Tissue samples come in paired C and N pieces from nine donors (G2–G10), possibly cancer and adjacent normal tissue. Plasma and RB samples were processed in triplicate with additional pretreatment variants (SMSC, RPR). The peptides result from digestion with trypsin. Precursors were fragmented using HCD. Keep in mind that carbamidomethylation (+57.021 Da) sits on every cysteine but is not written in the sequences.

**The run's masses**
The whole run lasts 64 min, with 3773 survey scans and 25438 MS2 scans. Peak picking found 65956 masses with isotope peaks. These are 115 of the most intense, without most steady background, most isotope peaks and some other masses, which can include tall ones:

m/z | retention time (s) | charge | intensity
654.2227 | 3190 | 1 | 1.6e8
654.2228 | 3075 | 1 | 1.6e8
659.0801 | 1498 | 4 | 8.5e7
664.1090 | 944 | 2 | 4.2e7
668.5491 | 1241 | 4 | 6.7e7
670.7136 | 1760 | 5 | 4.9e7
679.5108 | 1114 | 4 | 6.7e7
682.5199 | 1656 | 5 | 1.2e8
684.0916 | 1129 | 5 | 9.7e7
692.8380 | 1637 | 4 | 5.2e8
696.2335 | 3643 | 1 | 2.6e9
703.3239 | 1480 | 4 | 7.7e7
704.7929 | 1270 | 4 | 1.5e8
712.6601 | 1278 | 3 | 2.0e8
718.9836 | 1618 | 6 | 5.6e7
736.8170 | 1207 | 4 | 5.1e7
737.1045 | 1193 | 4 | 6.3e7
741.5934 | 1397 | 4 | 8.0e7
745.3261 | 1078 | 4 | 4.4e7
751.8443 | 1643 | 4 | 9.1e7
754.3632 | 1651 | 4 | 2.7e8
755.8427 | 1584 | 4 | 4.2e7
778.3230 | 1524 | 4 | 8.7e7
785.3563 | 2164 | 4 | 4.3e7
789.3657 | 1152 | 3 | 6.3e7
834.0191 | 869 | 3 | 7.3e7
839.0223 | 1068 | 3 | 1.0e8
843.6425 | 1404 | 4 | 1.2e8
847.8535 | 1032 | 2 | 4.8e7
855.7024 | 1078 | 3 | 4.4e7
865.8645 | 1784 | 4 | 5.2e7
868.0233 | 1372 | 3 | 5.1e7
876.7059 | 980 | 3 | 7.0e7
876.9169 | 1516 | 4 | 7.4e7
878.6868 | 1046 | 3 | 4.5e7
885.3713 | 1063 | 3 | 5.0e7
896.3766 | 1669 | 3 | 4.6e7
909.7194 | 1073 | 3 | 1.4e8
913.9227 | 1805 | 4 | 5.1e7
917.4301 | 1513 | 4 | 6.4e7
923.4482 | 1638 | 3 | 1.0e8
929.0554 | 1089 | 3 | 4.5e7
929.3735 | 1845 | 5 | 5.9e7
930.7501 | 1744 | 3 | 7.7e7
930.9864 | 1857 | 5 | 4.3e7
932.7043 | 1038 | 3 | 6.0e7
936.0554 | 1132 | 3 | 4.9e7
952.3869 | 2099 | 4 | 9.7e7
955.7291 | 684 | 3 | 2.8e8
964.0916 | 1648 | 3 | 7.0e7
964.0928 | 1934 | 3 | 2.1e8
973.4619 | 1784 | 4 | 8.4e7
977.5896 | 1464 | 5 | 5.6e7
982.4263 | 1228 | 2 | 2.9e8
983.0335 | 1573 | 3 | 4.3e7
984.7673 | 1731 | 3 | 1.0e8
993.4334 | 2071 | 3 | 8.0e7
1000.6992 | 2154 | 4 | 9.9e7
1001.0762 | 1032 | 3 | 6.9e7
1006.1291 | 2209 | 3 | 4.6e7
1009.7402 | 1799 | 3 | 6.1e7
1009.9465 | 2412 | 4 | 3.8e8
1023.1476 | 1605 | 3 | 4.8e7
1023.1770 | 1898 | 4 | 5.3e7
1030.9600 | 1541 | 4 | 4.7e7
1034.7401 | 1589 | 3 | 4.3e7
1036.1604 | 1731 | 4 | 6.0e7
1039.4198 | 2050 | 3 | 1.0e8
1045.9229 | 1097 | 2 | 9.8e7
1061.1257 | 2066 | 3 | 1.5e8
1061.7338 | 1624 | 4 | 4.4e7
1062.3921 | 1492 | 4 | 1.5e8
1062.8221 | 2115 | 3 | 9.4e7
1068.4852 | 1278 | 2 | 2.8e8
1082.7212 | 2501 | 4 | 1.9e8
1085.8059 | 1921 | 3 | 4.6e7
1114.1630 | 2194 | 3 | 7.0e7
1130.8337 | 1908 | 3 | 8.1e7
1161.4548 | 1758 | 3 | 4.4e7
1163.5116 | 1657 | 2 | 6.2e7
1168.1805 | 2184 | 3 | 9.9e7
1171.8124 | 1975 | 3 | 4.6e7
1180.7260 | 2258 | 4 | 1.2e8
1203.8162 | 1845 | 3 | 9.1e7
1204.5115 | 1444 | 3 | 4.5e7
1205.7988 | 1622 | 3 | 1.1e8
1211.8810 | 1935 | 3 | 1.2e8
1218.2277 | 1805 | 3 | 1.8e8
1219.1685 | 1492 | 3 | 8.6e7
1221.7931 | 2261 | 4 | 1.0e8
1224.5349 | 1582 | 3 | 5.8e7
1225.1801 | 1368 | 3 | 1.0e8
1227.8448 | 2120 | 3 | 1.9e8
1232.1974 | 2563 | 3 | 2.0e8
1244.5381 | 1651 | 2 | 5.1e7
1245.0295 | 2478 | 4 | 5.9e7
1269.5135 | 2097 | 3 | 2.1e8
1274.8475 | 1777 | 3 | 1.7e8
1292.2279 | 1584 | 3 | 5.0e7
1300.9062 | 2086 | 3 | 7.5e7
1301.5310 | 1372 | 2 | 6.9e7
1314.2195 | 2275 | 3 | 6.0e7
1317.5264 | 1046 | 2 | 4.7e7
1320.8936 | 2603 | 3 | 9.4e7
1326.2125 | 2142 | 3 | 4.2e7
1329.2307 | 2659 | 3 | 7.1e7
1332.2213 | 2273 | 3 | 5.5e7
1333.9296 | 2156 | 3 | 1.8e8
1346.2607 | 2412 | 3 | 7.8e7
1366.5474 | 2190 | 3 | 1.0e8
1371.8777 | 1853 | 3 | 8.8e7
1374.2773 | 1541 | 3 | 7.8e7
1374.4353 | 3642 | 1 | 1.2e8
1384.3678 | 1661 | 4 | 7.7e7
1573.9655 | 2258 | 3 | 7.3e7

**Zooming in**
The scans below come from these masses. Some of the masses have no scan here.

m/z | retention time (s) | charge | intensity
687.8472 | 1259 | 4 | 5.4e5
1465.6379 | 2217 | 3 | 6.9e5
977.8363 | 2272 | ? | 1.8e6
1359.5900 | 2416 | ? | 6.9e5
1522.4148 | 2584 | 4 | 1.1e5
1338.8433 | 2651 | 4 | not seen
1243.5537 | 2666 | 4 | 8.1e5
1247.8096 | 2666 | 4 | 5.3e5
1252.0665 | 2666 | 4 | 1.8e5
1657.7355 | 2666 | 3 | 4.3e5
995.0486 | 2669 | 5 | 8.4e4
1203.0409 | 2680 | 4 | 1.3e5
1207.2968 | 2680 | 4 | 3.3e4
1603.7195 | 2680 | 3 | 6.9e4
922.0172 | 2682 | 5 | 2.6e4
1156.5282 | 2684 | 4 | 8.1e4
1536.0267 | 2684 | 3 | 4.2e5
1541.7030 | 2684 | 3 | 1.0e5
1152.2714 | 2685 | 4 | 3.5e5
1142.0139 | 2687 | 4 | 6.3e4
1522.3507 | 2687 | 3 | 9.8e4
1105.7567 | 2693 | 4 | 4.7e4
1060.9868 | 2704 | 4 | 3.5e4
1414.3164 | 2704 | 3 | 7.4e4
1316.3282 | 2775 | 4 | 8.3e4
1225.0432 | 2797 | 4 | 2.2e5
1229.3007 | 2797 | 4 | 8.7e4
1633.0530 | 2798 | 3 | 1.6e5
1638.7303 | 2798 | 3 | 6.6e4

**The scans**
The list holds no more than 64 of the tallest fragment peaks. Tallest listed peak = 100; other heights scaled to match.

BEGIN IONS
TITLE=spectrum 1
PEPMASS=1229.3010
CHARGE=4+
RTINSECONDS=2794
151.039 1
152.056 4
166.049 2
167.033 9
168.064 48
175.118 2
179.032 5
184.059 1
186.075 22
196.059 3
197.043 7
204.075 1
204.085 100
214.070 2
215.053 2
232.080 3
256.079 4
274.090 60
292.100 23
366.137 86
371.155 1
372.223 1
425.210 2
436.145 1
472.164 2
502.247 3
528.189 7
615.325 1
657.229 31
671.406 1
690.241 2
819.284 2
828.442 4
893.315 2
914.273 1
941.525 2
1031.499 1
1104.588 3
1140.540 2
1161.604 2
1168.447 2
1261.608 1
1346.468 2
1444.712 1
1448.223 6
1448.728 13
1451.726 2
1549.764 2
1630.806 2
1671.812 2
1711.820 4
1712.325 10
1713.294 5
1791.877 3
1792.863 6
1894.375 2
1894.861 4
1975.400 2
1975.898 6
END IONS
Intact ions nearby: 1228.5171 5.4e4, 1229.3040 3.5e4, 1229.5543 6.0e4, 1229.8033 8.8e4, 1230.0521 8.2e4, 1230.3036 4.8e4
Best candidate: SDSVILNVLYGPDAPTISPLNTSYR plus an N-glycan near 2222 Da; its composition is open - probable
What each peak is: 168.06 [HexNAc-2H2O], 175.12 [y_1+], 186.08 [HexNAc-H2O], 204.09 [HexNAc], 274.09 [NeuAc-H2O], 292.10 [NeuAc], 366.14 [HexHexNAc], 371.16 [b_4-H2O+], 425.21 [y_3+], 502.25 [b_5+], 528.19 [Hex2HexNAc], 615.33 [b_6+], 657.23 [HexHexNAcNeuAc], 828.44 [b_8+], 941.53 [b_9+], 1104.59 [b_10+], 1161.60 [b_11+], 1444.71 [b_14+], 1448.22 [Y1++], 1448.73 [Y1++ iso1], 1549.76 [Y2++], 1711.82 [Y4++], 1712.33 [Y4++ iso1]

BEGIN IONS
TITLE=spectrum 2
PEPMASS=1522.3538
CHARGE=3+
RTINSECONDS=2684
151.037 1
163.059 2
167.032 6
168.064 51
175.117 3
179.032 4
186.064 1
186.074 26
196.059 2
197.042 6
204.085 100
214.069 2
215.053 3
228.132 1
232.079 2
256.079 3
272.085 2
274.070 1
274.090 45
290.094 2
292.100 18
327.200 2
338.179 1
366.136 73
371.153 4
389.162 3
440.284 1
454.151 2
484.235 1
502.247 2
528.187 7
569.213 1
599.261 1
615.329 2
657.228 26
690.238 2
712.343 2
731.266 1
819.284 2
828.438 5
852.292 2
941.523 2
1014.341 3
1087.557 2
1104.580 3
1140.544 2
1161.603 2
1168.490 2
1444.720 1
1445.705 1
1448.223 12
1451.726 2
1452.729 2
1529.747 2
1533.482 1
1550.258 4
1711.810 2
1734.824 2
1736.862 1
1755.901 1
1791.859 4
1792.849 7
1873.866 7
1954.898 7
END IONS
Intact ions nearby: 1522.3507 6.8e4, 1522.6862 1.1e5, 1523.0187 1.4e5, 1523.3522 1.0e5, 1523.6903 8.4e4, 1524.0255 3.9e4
Best candidate: SDSVILNVLYGPDAPTISPLN(HexNAc3Hex6NeuAc1)TSYR - probable
What each peak is: 168.06 [HexNAc-2H2O], 175.12 [y_1+], 186.07 [HexNAc-H2O], 204.09 [HexNAc], 228.13 [internal LN], 272.09 [b_3-H2O+], 274.09 [NeuAc-H2O], 290.09 [b_3+], 292.10 [NeuAc], 327.20 [internal LNV], 338.18 [y_2+], 366.14 [HexHexNAc], 371.15 [b_4-H2O+], 389.16 [b_4+], 440.28 [internal VILN], 484.24 [b_5-H2O+], 502.25 [b_5+], 528.19 [Hex2HexNAc], 615.33 [b_6+], 657.23 [HexHexNAcNeuAc], 712.34 [b_7-NH3+], 828.44 [b_8+], 941.52 [b_9+], 1087.56 [b_10-NH3+], 1104.58 [b_10+], 1161.60 [b_11+], 1444.72 [b_14+], 1448.22 [Y1++], 1711.81 [Y4++], 1734.82 [y_16-NH3+], 1755.90 [b_17+], 1792.85 [Y5++]

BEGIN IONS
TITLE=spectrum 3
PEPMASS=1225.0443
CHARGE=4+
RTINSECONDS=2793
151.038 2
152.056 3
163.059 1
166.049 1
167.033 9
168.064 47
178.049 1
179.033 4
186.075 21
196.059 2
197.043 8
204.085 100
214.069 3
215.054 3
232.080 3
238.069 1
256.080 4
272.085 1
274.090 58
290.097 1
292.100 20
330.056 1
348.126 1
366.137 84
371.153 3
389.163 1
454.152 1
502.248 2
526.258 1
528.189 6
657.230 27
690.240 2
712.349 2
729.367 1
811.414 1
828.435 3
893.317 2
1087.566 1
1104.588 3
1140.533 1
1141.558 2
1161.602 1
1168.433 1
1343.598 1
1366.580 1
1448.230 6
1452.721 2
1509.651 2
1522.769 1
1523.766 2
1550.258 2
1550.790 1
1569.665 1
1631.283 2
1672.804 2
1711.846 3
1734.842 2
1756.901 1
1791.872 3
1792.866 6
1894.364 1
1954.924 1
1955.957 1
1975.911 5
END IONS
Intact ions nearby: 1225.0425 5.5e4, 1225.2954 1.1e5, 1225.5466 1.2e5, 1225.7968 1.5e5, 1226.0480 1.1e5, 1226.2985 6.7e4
Best candidate: SDSVILNVLYGPDAPTISPLN(HexNAc4Hex5NeuAc2)TSYR - probable
What each peak is: 168.06 [HexNAc-2H2O], 186.08 [HexNAc-H2O], 204.09 [HexNAc], 272.09 [b_3-H2O+], 274.09 [NeuAc-H2O], 290.10 [b_3+], 292.10 [NeuAc], 366.14 [HexHexNAc], 371.15 [b_4-H2O+], 389.16 [b_4+], 502.25 [b_5+], 526.26 [y_4+], 528.19 [Hex2HexNAc], 657.23 [HexHexNAcNeuAc], 712.35 [b_7-NH3+], 729.37 [b_7+], 811.41 [b_8-NH3+], 828.44 [b_8+], 1087.57 [b_10-NH3+], 1104.59 [b_10+], 1141.56 [Y4+++], 1161.60 [b_11+], 1448.23 [Y1++], 1523.77 [b_15-H2O+], 1734.84 [y_16-NH3+], 1792.87 [Y5++]

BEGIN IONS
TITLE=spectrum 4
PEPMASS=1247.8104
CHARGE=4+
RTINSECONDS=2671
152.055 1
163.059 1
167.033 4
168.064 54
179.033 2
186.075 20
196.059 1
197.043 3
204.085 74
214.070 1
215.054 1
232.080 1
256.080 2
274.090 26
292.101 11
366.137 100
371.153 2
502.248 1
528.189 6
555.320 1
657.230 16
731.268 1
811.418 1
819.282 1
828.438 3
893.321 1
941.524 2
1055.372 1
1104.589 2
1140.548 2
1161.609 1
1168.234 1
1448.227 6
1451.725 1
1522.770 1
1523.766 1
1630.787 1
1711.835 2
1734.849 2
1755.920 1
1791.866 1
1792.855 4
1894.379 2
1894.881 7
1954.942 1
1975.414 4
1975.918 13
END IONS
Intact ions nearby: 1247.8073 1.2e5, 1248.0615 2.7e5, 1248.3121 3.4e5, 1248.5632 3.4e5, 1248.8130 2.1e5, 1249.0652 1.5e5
Best candidate: SDSVILNVLYGPDAPTISPLNTSYR plus an N-glycan near 2296 Da; its composition is open - probable
What each peak is: 168.06 [HexNAc-2H2O], 186.08 [HexNAc-H2O], 204.09 [HexNAc], 366.14 [HexHexNAc], 371.15 [b_4-H2O+], 502.25 [b_5+], 528.19 [Hex2HexNAc], 811.42 [b_8-NH3+], 828.44 [b_8+], 941.52 [b_9+], 1104.59 [b_10+], 1161.61 [b_11+], 1448.23 [Y1++], 1523.77 [b_15-H2O+], 1630.79 [Y3++], 1755.92 [b_17+], 1792.86 [Y5++]

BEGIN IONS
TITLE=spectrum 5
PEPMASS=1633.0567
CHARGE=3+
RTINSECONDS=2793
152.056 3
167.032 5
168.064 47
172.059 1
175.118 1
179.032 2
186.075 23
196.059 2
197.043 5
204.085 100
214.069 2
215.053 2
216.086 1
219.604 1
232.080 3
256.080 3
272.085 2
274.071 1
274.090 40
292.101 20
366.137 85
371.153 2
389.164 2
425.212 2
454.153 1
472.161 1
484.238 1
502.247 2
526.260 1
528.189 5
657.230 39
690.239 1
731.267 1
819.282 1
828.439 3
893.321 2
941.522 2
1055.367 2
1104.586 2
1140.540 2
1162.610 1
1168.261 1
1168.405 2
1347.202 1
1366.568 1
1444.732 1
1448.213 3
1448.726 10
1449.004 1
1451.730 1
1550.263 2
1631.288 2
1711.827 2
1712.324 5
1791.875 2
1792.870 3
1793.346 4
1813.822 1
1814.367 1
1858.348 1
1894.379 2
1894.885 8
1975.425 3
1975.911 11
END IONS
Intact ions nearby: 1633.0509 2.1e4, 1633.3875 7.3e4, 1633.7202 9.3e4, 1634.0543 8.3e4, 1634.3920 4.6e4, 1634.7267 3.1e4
Best candidate: SDSVILNVLYGPDAPTISPLN(HexNAc4Hex5NeuAc2)TSYR - probable
What each peak is: 168.06 [HexNAc-2H2O], 175.12 [y_1+], 186.08 [HexNAc-H2O], 204.09 [HexNAc], 272.09 [b_3-H2O+], 274.09 [NeuAc-H2O], 292.10 [NeuAc], 366.14 [HexHexNAc], 371.15 [b_4-H2O+], 389.16 [b_4+], 425.21 [y_3+], 484.24 [b_5-H2O+], 502.25 [b_5+], 526.26 [y_4+], 528.19 [Hex2HexNAc], 657.23 [HexHexNAcNeuAc], 828.44 [b_8+], 941.52 [b_9+], 1104.59 [b_10+], 1444.73 [b_14+], 1448.21 [Y1++], 1448.73 [Y1++ iso1], 1711.83 [Y4++], 1712.32 [Y4++ iso1]

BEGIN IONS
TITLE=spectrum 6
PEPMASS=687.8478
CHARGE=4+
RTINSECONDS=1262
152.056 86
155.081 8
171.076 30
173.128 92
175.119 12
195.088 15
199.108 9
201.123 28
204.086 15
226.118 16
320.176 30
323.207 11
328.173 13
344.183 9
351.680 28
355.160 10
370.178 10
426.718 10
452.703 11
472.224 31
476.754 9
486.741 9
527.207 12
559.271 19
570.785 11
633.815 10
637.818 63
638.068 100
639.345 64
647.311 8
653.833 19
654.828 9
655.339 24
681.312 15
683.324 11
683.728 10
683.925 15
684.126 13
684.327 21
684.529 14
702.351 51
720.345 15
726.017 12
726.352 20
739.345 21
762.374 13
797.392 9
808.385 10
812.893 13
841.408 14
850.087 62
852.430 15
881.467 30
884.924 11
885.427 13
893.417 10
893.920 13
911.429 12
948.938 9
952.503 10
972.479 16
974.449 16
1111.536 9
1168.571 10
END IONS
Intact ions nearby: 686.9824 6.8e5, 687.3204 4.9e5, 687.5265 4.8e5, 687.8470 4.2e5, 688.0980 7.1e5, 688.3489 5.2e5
Best candidate: SLPTKPTQGASSASEPQEAPPKPAEDK - probable
What each peak is: 173.13 [a_2+], 201.12 [b_2+], 323.21 [internal PPK], 344.18 [y_6++], 355.16 [internal EPQ], 476.75 [y_9++], 559.27 [y_5+], 637.82 [y_25++++], 638.07 [y_25++++ iso1], 653.83 [y_12++], 797.39 [y_15++], 850.09 [y_25+++], 881.47 [y_8+], 911.43 [y_18-NH3++], 952.50 [y_9+], 1111.54 [y_22++]

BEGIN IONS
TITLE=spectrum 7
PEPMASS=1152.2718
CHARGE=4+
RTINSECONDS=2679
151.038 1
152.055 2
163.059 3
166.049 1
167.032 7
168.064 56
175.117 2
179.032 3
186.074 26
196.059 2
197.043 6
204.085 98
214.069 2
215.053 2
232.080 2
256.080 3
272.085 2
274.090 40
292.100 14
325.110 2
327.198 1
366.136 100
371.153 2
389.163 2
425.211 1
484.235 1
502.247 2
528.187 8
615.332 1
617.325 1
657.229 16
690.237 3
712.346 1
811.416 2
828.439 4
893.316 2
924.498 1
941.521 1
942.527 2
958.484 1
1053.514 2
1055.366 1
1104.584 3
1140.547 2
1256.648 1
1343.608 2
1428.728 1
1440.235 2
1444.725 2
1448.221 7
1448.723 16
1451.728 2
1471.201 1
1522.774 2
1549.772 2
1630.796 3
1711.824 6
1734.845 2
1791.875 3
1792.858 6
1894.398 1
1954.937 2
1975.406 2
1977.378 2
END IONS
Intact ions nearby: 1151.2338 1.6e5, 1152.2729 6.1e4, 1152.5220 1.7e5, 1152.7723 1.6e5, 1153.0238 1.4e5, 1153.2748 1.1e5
Best candidate: SDSVILNVLYGPDAPTISPLN(HexNAc4Hex5NeuAc1)TSYR - probable
What each peak is: 168.06 [HexNAc-2H2O], 175.12 [y_1+], 186.07 [HexNAc-H2O], 204.09 [HexNAc], 272.09 [b_3-H2O+], 274.09 [NeuAc-H2O], 292.10 [NeuAc], 327.20 [internal LNV], 366.14 [HexHexNAc], 371.15 [b_4-H2O+], 389.16 [b_4+], 425.21 [y_3+], 484.24 [b_5-H2O+], 502.25 [b_5+], 528.19 [Hex2HexNAc], 615.33 [b_6+], 657.23 [HexHexNAcNeuAc], 712.35 [b_7-NH3+], 811.42 [b_8-NH3+], 828.44 [b_8+], 924.50 [b_9-NH3+], 941.52 [b_9+], 1104.58 [b_10+], 1444.73 [b_14+], 1448.22 [Y1++], 1448.72 [Y1++ iso1], 1549.77 [Y2++], 1630.80 [Y3++], 1711.82 [Y4++]

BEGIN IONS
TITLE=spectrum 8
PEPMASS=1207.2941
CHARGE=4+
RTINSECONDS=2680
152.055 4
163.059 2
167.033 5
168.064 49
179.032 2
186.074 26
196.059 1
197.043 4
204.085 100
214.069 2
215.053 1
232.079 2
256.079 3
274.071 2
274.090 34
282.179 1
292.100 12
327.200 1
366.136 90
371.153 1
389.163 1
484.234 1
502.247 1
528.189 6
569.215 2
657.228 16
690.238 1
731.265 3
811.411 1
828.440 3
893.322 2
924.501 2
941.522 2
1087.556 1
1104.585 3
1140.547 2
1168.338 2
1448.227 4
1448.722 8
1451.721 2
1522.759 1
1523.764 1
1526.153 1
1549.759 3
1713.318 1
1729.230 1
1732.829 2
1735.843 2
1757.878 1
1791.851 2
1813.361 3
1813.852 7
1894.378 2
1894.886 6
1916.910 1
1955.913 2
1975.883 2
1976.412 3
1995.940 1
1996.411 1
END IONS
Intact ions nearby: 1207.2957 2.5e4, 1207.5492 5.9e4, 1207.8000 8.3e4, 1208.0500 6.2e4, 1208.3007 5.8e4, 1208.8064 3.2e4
Best candidate: SDSVILNVLYGPDAPTISPLNTSYR plus an N-glycan near 2134 Da; its composition is open - probable
What each peak is: 168.06 [HexNAc-2H2O], 186.07 [HexNAc-H2O], 204.09 [HexNAc], 327.20 [internal LNV], 366.14 [HexHexNAc], 371.15 [b_4-H2O+], 389.16 [b_4+], 484.23 [b_5-H2O+], 502.25 [b_5+], 528.19 [Hex2HexNAc], 811.41 [b_8-NH3+], 828.44 [b_8+], 924.50 [b_9-NH3+], 941.52 [b_9+], 1087.56 [b_10-NH3+], 1104.59 [b_10+], 1448.23 [Y1++], 1448.72 [Y1++ iso1], 1523.76 [b_15-H2O+], 1549.76 [Y2++]

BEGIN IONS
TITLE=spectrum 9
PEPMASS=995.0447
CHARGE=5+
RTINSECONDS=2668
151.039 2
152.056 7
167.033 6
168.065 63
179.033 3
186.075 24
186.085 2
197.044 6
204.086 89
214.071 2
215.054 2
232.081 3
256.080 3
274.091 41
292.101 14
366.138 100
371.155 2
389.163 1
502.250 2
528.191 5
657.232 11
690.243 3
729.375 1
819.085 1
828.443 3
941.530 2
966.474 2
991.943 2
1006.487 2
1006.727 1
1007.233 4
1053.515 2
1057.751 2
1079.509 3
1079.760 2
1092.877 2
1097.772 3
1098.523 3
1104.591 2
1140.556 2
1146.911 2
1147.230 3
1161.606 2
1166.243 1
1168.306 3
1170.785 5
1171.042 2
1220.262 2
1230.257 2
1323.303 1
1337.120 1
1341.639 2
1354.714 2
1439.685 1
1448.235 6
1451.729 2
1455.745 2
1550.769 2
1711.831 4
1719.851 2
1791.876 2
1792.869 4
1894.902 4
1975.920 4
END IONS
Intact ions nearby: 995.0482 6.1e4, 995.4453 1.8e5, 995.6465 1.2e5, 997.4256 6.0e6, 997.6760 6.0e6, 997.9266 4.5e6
Best candidate: SDSVILNVLYGPDAPTISPLN(HexNAc5Hex6NeuAc1)TSYR - probable
What each peak is: 168.07 [HexNAc-2H2O], 186.08 [HexNAc-H2O], 204.09 [HexNAc], 274.09 [NeuAc-H2O], 292.10 [NeuAc], 366.14 [HexHexNAc], 371.16 [b_4-H2O+], 389.16 [b_4+], 502.25 [b_5+], 528.19 [Hex2HexNAc], 657.23 [HexHexNAcNeuAc], 729.38 [b_7+], 828.44 [b_8+], 941.53 [b_9+], 1104.59 [b_10+], 1161.61 [b_11+], 1448.24 [Y1++], 1711.83 [Y4++]

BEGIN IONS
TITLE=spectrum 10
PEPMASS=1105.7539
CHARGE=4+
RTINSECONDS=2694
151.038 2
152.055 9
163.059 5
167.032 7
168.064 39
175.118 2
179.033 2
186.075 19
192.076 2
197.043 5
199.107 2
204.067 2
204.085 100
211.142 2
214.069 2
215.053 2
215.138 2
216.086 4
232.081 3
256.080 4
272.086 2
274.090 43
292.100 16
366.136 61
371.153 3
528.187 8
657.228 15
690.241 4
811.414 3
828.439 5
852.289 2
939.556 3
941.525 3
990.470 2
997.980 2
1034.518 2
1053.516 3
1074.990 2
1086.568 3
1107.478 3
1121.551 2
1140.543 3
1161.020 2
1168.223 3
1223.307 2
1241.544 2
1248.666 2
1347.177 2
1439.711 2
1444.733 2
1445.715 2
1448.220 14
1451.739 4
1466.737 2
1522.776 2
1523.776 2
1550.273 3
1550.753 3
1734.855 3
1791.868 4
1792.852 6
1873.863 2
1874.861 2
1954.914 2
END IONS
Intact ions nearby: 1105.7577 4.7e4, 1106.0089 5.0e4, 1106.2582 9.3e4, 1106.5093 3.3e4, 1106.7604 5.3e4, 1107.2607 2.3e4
Best candidate: unidentified

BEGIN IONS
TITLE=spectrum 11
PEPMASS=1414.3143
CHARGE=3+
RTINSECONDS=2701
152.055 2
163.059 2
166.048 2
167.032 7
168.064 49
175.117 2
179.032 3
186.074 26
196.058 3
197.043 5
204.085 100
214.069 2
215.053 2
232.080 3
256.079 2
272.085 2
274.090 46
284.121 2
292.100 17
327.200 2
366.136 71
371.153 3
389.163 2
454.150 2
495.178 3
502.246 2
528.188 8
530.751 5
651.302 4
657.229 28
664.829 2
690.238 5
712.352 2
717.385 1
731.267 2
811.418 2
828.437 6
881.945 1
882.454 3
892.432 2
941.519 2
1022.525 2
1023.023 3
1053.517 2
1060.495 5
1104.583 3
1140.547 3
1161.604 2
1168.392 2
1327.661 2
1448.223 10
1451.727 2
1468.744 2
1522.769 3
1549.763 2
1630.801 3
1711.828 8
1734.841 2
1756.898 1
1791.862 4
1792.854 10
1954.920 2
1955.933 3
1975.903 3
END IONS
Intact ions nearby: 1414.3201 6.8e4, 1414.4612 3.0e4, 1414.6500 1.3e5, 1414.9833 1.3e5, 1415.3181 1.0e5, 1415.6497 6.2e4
Best candidate: SDSVILNVLYGPDAPTISPLN(HexNAc3Hex4NeuAc1)TSYR - probable
What each peak is: 168.06 [HexNAc-2H2O], 175.12 [y_1+], 186.07 [HexNAc-H2O], 204.09 [HexNAc], 272.09 [b_3-H2O+], 274.09 [NeuAc-H2O], 284.12 [internal PDA], 292.10 [NeuAc], 327.20 [internal LNV], 366.14 [HexHexNAc], 371.15 [b_4-H2O+], 389.16 [b_4+], 502.25 [b_5+], 528.19 [Hex2HexNAc], 657.23 [HexHexNAcNeuAc], 811.42 [b_8-NH3+], 828.44 [b_8+], 941.52 [b_9+], 1104.58 [b_10+], 1161.60 [b_11+], 1448.22 [Y1++], 1549.76 [Y2++]

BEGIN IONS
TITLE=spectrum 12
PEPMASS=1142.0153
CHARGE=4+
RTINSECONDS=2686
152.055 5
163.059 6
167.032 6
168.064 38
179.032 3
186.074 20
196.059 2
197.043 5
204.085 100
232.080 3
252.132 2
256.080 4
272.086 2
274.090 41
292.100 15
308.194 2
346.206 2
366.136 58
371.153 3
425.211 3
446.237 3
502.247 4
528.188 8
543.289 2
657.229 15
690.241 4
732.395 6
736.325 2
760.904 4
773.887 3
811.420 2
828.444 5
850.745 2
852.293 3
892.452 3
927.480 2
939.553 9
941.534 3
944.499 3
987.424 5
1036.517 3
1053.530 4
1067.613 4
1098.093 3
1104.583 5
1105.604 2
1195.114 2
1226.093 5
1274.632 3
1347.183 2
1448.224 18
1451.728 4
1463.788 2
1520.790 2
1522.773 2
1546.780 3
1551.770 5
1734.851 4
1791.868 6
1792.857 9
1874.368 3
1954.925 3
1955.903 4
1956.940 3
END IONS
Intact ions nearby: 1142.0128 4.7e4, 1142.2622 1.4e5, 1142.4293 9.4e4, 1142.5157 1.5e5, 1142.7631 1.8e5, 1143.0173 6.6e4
Best candidate: SDSVILNVLYGPDAPTISPLN(HexNAc3Hex6NeuAc1)TSYR - probable
What each peak is: 168.06 [HexNAc-2H2O], 186.07 [HexNAc-H2O], 204.09 [HexNAc], 272.09 [b_3-H2O+], 274.09 [NeuAc-H2O], 292.10 [NeuAc], 366.14 [HexHexNAc], 371.15 [b_4-H2O+], 425.21 [y_3+], 502.25 [b_5+], 528.19 [Hex2HexNAc], 657.23 [HexHexNAcNeuAc], 811.42 [b_8-NH3+], 828.44 [b_8+], 941.53 [b_9+], 1104.58 [b_10+], 1448.22 [Y1++], 1792.86 [Y5++]

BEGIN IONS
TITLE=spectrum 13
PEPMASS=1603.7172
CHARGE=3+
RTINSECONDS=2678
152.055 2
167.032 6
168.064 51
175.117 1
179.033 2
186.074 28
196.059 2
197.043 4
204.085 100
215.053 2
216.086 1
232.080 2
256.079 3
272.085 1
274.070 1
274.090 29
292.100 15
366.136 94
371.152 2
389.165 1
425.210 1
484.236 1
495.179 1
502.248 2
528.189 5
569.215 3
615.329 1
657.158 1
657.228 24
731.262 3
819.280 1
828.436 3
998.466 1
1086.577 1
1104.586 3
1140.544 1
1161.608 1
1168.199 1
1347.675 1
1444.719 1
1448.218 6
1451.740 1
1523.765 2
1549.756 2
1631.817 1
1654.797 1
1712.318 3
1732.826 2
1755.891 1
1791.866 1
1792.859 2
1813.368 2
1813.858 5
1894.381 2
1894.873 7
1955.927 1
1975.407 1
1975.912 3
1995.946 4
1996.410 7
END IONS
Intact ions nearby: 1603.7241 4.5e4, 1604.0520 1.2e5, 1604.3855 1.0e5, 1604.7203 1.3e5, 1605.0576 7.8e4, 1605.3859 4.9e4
Best candidate: SDSVILNVLYGPDAPTISPLN(HexNAc5Hex5NeuAc1)TSYR - probable
What each peak is: 168.06 [HexNAc-2H2O], 175.12 [y_1+], 186.07 [HexNAc-H2O], 204.09 [HexNAc], 272.09 [b_3-H2O+], 274.09 [NeuAc-H2O], 292.10 [NeuAc], 366.14 [HexHexNAc], 371.15 [b_4-H2O+], 389.17 [b_4+], 425.21 [y_3+], 484.24 [b_5-H2O+], 502.25 [b_5+], 528.19 [Hex2HexNAc], 615.33 [b_6+], 657.23 [HexHexNAcNeuAc], 828.44 [b_8+], 1086.58 [b_10-H2O+], 1104.59 [b_10+], 1161.61 [b_11+], 1444.72 [b_14+], 1448.22 [Y1++], 1523.77 [b_15-H2O+], 1549.76 [Y2++], 1755.89 [b_17+], 1792.86 [Y5++]

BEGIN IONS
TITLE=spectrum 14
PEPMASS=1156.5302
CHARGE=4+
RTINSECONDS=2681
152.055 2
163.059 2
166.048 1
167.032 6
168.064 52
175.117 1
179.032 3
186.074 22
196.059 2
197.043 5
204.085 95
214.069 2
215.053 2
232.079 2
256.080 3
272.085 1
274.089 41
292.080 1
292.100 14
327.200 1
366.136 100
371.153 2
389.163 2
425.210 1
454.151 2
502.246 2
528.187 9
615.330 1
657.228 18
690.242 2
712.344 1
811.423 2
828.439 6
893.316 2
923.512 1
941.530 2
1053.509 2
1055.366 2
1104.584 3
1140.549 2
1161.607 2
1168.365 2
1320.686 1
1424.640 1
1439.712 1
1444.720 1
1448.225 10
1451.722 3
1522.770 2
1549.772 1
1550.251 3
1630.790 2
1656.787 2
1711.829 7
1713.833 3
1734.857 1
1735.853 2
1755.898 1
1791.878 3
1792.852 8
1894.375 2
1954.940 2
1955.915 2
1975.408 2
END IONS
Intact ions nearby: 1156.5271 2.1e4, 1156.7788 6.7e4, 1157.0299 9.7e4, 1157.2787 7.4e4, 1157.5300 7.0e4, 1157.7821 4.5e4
Best candidate: SDSVILNVLYGPDAPTISPLNTSYR plus an N-glycan near 1931 Da; its composition is open - probable
What each peak is: 168.06 [HexNAc-2H2O], 175.12 [y_1+], 186.07 [HexNAc-H2O], 204.09 [HexNAc], 272.09 [b_3-H2O+], 327.20 [internal LNV], 366.14 [HexHexNAc], 371.15 [b_4-H2O+], 389.16 [b_4+], 425.21 [y_3+], 502.25 [b_5+], 528.19 [Hex2HexNAc], 615.33 [b_6+], 712.34 [b_7-NH3+], 828.44 [b_8+], 923.51 [b_9-H2O+], 941.53 [b_9+], 1104.58 [b_10+], 1161.61 [b_11+], 1444.72 [b_14+], 1448.23 [Y1++], 1549.77 [Y2++], 1630.79 [Y3++], 1755.90 [b_17+], 1792.85 [Y5++]

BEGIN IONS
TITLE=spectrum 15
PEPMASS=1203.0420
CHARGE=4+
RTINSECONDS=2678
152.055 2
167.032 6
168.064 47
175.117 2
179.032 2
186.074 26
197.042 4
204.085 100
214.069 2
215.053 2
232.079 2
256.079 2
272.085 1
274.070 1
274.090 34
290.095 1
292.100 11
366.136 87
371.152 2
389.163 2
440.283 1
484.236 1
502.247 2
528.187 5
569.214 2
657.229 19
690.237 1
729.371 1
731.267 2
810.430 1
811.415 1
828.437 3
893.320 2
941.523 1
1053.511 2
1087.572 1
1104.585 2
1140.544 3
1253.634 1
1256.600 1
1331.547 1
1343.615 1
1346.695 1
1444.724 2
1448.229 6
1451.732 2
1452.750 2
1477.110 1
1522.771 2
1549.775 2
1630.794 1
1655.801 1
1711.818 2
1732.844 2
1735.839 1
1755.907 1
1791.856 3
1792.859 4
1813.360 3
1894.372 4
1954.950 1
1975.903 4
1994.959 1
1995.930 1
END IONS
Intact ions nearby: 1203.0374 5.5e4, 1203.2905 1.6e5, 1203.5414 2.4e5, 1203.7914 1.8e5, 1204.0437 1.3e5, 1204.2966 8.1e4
Best candidate: SDSVILNVLYGPDAPTISPLN(HexNAc5Hex5NeuAc1)TSYR - probable
What each peak is: 168.06 [HexNAc-2H2O], 175.12 [y_1+], 186.07 [HexNAc-H2O], 204.09 [HexNAc], 272.09 [b_3-H2O+], 274.09 [NeuAc-H2O], 290.10 [b_3+], 292.10 [NeuAc], 366.14 [HexHexNAc], 371.15 [b_4-H2O+], 389.16 [b_4+], 440.28 [internal VILN], 484.24 [b_5-H2O+], 502.25 [b_5+], 528.19 [Hex2HexNAc], 657.23 [HexHexNAcNeuAc], 729.37 [b_7+], 810.43 [b_8-H2O+], 811.42 [b_8-NH3+], 828.44 [b_8+], 941.52 [b_9+], 1104.59 [b_10+], 1346.70 [Y0++], 1444.72 [b_14+], 1448.23 [Y1++], 1549.78 [Y2++], 1630.79 [Y3++], 1711.82 [Y4++], 1755.91 [b_17+]

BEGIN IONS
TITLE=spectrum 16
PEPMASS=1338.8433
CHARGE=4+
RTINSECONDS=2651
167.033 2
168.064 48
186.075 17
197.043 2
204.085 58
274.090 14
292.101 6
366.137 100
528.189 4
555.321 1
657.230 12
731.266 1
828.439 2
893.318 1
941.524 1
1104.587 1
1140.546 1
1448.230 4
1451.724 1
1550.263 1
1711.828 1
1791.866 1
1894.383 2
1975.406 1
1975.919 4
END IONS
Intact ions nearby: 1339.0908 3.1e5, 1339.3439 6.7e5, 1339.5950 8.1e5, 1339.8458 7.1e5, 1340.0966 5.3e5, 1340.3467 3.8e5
Best candidate: unassigned

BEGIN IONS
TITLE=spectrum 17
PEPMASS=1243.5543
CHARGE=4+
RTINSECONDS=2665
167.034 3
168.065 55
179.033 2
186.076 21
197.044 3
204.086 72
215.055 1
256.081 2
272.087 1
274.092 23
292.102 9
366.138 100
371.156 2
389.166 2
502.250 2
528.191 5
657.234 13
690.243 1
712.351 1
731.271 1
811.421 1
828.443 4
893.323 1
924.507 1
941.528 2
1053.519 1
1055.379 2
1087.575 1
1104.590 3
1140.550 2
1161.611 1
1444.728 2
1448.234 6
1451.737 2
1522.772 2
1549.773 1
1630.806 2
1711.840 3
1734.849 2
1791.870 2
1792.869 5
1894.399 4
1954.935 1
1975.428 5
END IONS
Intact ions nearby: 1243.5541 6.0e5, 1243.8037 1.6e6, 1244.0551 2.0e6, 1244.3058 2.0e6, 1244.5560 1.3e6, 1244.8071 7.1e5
Best candidate: SDSVILNVLYGPDAPTISPLN(HexNAc5Hex6NeuAc1)TSYR - probable
What each peak is: 168.07 [HexNAc-2H2O], 186.08 [HexNAc-H2O], 204.09 [HexNAc], 272.09 [b_3-H2O+], 274.09 [NeuAc-H2O], 292.10 [NeuAc], 366.14 [HexHexNAc], 371.16 [b_4-H2O+], 389.17 [b_4+], 502.25 [b_5+], 528.19 [Hex2HexNAc], 657.23 [HexHexNAcNeuAc], 712.35 [b_7-NH3+], 811.42 [b_8-NH3+], 828.44 [b_8+], 924.51 [b_9-NH3+], 941.53 [b_9+], 1104.59 [b_10+], 1161.61 [b_11+], 1444.73 [b_14+], 1448.23 [Y1++], 1549.77 [Y2++], 1630.81 [Y3++]

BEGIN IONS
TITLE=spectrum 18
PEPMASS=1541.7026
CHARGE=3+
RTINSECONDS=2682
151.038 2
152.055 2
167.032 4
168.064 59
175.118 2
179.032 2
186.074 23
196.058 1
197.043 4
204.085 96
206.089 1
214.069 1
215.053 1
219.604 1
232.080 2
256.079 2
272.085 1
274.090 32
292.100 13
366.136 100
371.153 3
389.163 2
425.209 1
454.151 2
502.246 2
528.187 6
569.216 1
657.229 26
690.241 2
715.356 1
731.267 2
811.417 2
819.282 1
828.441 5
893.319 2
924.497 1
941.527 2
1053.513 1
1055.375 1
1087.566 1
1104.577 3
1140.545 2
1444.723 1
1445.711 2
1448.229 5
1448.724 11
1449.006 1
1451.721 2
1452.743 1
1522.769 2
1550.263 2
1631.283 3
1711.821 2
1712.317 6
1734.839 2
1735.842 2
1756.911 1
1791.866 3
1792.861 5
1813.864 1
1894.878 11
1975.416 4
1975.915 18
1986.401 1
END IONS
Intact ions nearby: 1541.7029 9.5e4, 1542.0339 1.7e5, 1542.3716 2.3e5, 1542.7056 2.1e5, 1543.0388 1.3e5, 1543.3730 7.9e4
Best candidate: SDSVILNVLYGPDAPTISPLNTSYR, glycosylated (about 1931 Da of glycan, composition uncertain) - probable
What each peak is: 168.06 [HexNAc-2H2O], 175.12 [y_1+], 186.07 [HexNAc-H2O], 204.09 [HexNAc], 272.09 [b_3-H2O+], 366.14 [HexHexNAc], 371.15 [b_4-H2O+], 389.16 [b_4+], 425.21 [y_3+], 502.25 [b_5+], 528.19 [Hex2HexNAc], 811.42 [b_8-NH3+], 828.44 [b_8+], 924.50 [b_9-NH3+], 941.53 [b_9+], 1087.57 [b_10-NH3+], 1104.58 [b_10+], 1444.72 [b_14+], 1448.23 [Y1++], 1448.72 [Y1++ iso1], 1711.82 [Y4++], 1712.32 [Y4++ iso1], 1734.84 [y_16-NH3+], 1735.84 [y_16-NH3+ iso1], 1792.86 [Y5++]

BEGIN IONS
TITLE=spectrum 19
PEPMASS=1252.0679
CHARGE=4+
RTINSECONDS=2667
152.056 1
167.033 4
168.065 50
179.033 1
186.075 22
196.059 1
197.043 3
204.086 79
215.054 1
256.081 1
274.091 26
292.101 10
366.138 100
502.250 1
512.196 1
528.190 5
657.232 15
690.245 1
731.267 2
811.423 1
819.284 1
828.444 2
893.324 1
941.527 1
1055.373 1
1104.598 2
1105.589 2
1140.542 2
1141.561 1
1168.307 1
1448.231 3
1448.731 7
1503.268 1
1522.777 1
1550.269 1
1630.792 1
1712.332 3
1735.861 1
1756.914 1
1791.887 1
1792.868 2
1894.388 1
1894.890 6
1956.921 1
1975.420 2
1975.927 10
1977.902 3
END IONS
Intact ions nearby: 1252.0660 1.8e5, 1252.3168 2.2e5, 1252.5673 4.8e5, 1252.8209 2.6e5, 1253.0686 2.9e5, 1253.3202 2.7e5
Best candidate: no confident match

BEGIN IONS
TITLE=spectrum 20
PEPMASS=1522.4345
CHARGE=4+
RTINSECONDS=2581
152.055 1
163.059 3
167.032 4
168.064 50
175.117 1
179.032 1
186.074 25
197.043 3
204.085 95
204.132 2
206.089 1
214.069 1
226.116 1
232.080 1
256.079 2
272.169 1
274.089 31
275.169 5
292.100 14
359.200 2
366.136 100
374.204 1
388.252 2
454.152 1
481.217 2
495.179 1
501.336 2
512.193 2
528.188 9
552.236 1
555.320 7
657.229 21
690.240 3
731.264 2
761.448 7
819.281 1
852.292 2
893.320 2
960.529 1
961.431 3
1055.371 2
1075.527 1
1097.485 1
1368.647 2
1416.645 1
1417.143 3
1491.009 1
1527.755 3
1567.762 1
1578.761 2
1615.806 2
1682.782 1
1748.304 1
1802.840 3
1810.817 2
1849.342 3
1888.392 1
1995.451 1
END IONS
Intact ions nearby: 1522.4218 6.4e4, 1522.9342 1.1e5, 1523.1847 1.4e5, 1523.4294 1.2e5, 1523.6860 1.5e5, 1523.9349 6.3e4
Best candidate: no reliable match

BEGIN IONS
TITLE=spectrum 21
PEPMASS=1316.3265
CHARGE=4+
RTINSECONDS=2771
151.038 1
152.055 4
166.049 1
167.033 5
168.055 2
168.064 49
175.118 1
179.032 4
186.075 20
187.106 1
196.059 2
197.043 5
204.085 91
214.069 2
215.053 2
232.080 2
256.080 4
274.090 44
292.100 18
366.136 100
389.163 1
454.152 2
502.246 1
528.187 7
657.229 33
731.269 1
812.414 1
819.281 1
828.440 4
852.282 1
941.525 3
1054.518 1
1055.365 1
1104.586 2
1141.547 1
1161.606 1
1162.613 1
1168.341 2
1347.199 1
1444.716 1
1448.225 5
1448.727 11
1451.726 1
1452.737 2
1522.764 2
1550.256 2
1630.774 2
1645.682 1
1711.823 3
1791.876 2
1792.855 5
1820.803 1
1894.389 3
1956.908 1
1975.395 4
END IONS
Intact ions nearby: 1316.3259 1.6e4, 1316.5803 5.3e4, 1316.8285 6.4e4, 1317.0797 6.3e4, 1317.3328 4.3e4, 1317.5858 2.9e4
Best candidate: SDSVILNVLYGPDAPTISPLN(HexNAc5Hex6NeuAc2)TSYR - probable
What each peak is: 168.06 [HexNAc-2H2O], 175.12 [y_1+], 186.08 [HexNAc-H2O], 187.11 [internal SV], 204.09 [HexNAc], 274.09 [NeuAc-H2O], 292.10 [NeuAc], 366.14 [HexHexNAc], 389.16 [b_4+], 502.25 [b_5+], 528.19 [Hex2HexNAc], 657.23 [HexHexNAcNeuAc], 828.44 [b_8+], 941.53 [b_9+], 1104.59 [b_10+], 1141.55 [Y4+++], 1161.61 [b_11+], 1162.61 [b_11+ iso1], 1444.72 [b_14+], 1448.23 [Y1++], 1448.73 [Y1++ iso1], 1630.77 [Y3++], 1711.82 [Y4++]

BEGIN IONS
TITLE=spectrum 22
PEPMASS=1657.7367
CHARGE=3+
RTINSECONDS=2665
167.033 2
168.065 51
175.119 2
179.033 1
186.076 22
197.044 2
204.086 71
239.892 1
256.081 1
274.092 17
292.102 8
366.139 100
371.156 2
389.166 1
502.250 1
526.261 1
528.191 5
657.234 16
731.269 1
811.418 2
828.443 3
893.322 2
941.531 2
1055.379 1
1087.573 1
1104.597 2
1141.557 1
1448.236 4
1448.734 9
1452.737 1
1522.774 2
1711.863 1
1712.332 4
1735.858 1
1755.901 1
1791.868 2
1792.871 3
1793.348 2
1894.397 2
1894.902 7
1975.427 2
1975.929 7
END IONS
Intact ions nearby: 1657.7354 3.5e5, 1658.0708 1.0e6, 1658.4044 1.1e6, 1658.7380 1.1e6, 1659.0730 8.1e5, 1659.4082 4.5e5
Best candidate: SDSVILNVLYGPDAPTISPLN(HexNAc5Hex6NeuAc1)TSYR - probable
What each peak is: 168.07 [HexNAc-2H2O], 175.12 [y_1+], 186.08 [HexNAc-H2O], 204.09 [HexNAc], 274.09 [NeuAc-H2O], 292.10 [NeuAc], 366.14 [HexHexNAc], 371.16 [b_4-H2O+], 389.17 [b_4+], 502.25 [b_5+], 526.26 [y_4+], 528.19 [Hex2HexNAc], 657.23 [HexHexNAcNeuAc], 811.42 [b_8-NH3+], 828.44 [b_8+], 941.53 [b_9+], 1087.57 [b_10-NH3+], 1104.60 [b_10+], 1141.56 [Y4+++], 1448.24 [Y1++], 1448.73 [Y1++ iso1], 1755.90 [b_17+]

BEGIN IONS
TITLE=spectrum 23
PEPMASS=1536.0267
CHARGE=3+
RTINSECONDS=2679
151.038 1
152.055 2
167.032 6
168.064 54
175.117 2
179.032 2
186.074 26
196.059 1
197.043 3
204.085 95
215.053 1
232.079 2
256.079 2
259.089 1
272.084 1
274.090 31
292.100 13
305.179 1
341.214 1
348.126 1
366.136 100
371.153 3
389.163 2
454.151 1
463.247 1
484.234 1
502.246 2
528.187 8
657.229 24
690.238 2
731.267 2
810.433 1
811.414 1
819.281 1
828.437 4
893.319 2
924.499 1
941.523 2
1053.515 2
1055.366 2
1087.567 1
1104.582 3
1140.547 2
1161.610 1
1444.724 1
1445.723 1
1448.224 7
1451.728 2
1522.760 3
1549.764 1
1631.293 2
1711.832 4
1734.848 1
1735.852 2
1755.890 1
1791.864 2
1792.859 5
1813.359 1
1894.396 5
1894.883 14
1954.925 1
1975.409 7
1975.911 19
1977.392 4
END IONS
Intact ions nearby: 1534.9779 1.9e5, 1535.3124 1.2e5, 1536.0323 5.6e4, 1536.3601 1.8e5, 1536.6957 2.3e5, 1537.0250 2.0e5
Best candidate: SDSVILNVLYGPDAPTISPLN(HexNAc4Hex5NeuAc1)TSYR - probable
What each peak is: 168.06 [HexNAc-2H2O], 175.12 [y_1+], 186.07 [HexNAc-H2O], 204.09 [HexNAc], 272.08 [b_3-H2O+], 274.09 [NeuAc-H2O], 292.10 [NeuAc], 341.21 [internal ILN], 366.14 [HexHexNAc], 371.15 [b_4-H2O+], 389.16 [b_4+], 484.23 [b_5-H2O+], 502.25 [b_5+], 528.19 [Hex2HexNAc], 657.23 [HexHexNAcNeuAc], 810.43 [b_8-H2O+], 811.41 [b_8-NH3+], 828.44 [b_8+], 924.50 [b_9-NH3+], 941.52 [b_9+], 1104.58 [b_10+], 1161.61 [b_11+], 1444.72 [b_14+], 1445.72 [b_14+ iso1], 1448.22 [Y1++], 1549.76 [Y2++], 1755.89 [b_17+]

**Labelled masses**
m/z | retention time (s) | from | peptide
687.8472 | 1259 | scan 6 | SLPTKPTQGASSASEPQEAPPKPAEDK
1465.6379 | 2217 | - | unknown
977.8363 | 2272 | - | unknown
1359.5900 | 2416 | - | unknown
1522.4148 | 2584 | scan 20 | unknown
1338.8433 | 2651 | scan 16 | unknown
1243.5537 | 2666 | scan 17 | SDSVILNVLYGPDAPTISPLN(HexNAc5Hex6NeuAc1)TSYR
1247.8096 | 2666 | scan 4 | SDSVILNVLYGPDAPTISPLNTSYR with an N-glycan of about 2296 Da, composition not settled
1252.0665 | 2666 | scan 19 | unknown
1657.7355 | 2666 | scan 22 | SDSVILNVLYGPDAPTISPLN(HexNAc5Hex6NeuAc1)TSYR
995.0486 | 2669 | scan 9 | SDSVILNVLYGPDAPTISPLN(HexNAc5Hex6NeuAc1)TSYR
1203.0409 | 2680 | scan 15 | SDSVILNVLYGPDAPTISPLN(HexNAc5Hex5NeuAc1)TSYR
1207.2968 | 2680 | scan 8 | SDSVILNVLYGPDAPTISPLNTSYR, glycosylated (about 2134 Da of glycan, composition uncertain)
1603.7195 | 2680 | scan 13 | SDSVILNVLYGPDAPTISPLN(HexNAc5Hex5NeuAc1)TSYR
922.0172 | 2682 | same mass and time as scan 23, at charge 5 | SDSVILNVLYGPDAPTISPLN(HexNAc4Hex5NeuAc1)TSYR
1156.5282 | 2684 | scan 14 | SDSVILNVLYGPDAPTISPLNTSYR, glycosylated (about 1931 Da of glycan, composition uncertain)
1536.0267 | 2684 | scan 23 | SDSVILNVLYGPDAPTISPLN(HexNAc4Hex5NeuAc1)TSYR
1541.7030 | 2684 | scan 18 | SDSVILNVLYGPDAPTISPLNTSYR, glycosylated (about 1931 Da of glycan, composition uncertain)
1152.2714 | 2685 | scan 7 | SDSVILNVLYGPDAPTISPLN(HexNAc4Hex5NeuAc1)TSYR
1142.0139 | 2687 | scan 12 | SDSVILNVLYGPDAPTISPLN(HexNAc3Hex6NeuAc1)TSYR
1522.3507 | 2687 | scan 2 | SDSVILNVLYGPDAPTISPLN(HexNAc3Hex6NeuAc1)TSYR
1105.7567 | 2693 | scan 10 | unknown
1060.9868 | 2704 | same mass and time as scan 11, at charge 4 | SDSVILNVLYGPDAPTISPLN(HexNAc3Hex4NeuAc1)TSYR
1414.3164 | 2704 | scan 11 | SDSVILNVLYGPDAPTISPLN(HexNAc3Hex4NeuAc1)TSYR
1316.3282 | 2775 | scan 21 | SDSVILNVLYGPDAPTISPLN(HexNAc5Hex6NeuAc2)TSYR
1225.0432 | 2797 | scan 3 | SDSVILNVLYGPDAPTISPLN(HexNAc4Hex5NeuAc2)TSYR
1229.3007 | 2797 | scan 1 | SDSVILNVLYGPDAPTISPLNTSYR, glycosylated (about 2222 Da of glycan, composition uncertain)
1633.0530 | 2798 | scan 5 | SDSVILNVLYGPDAPTISPLN(HexNAc4Hex5NeuAc2)TSYR
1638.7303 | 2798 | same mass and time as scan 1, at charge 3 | SDSVILNVLYGPDAPTISPLNTSYR carrying about 2222 Da of N-glycan of unsettled composition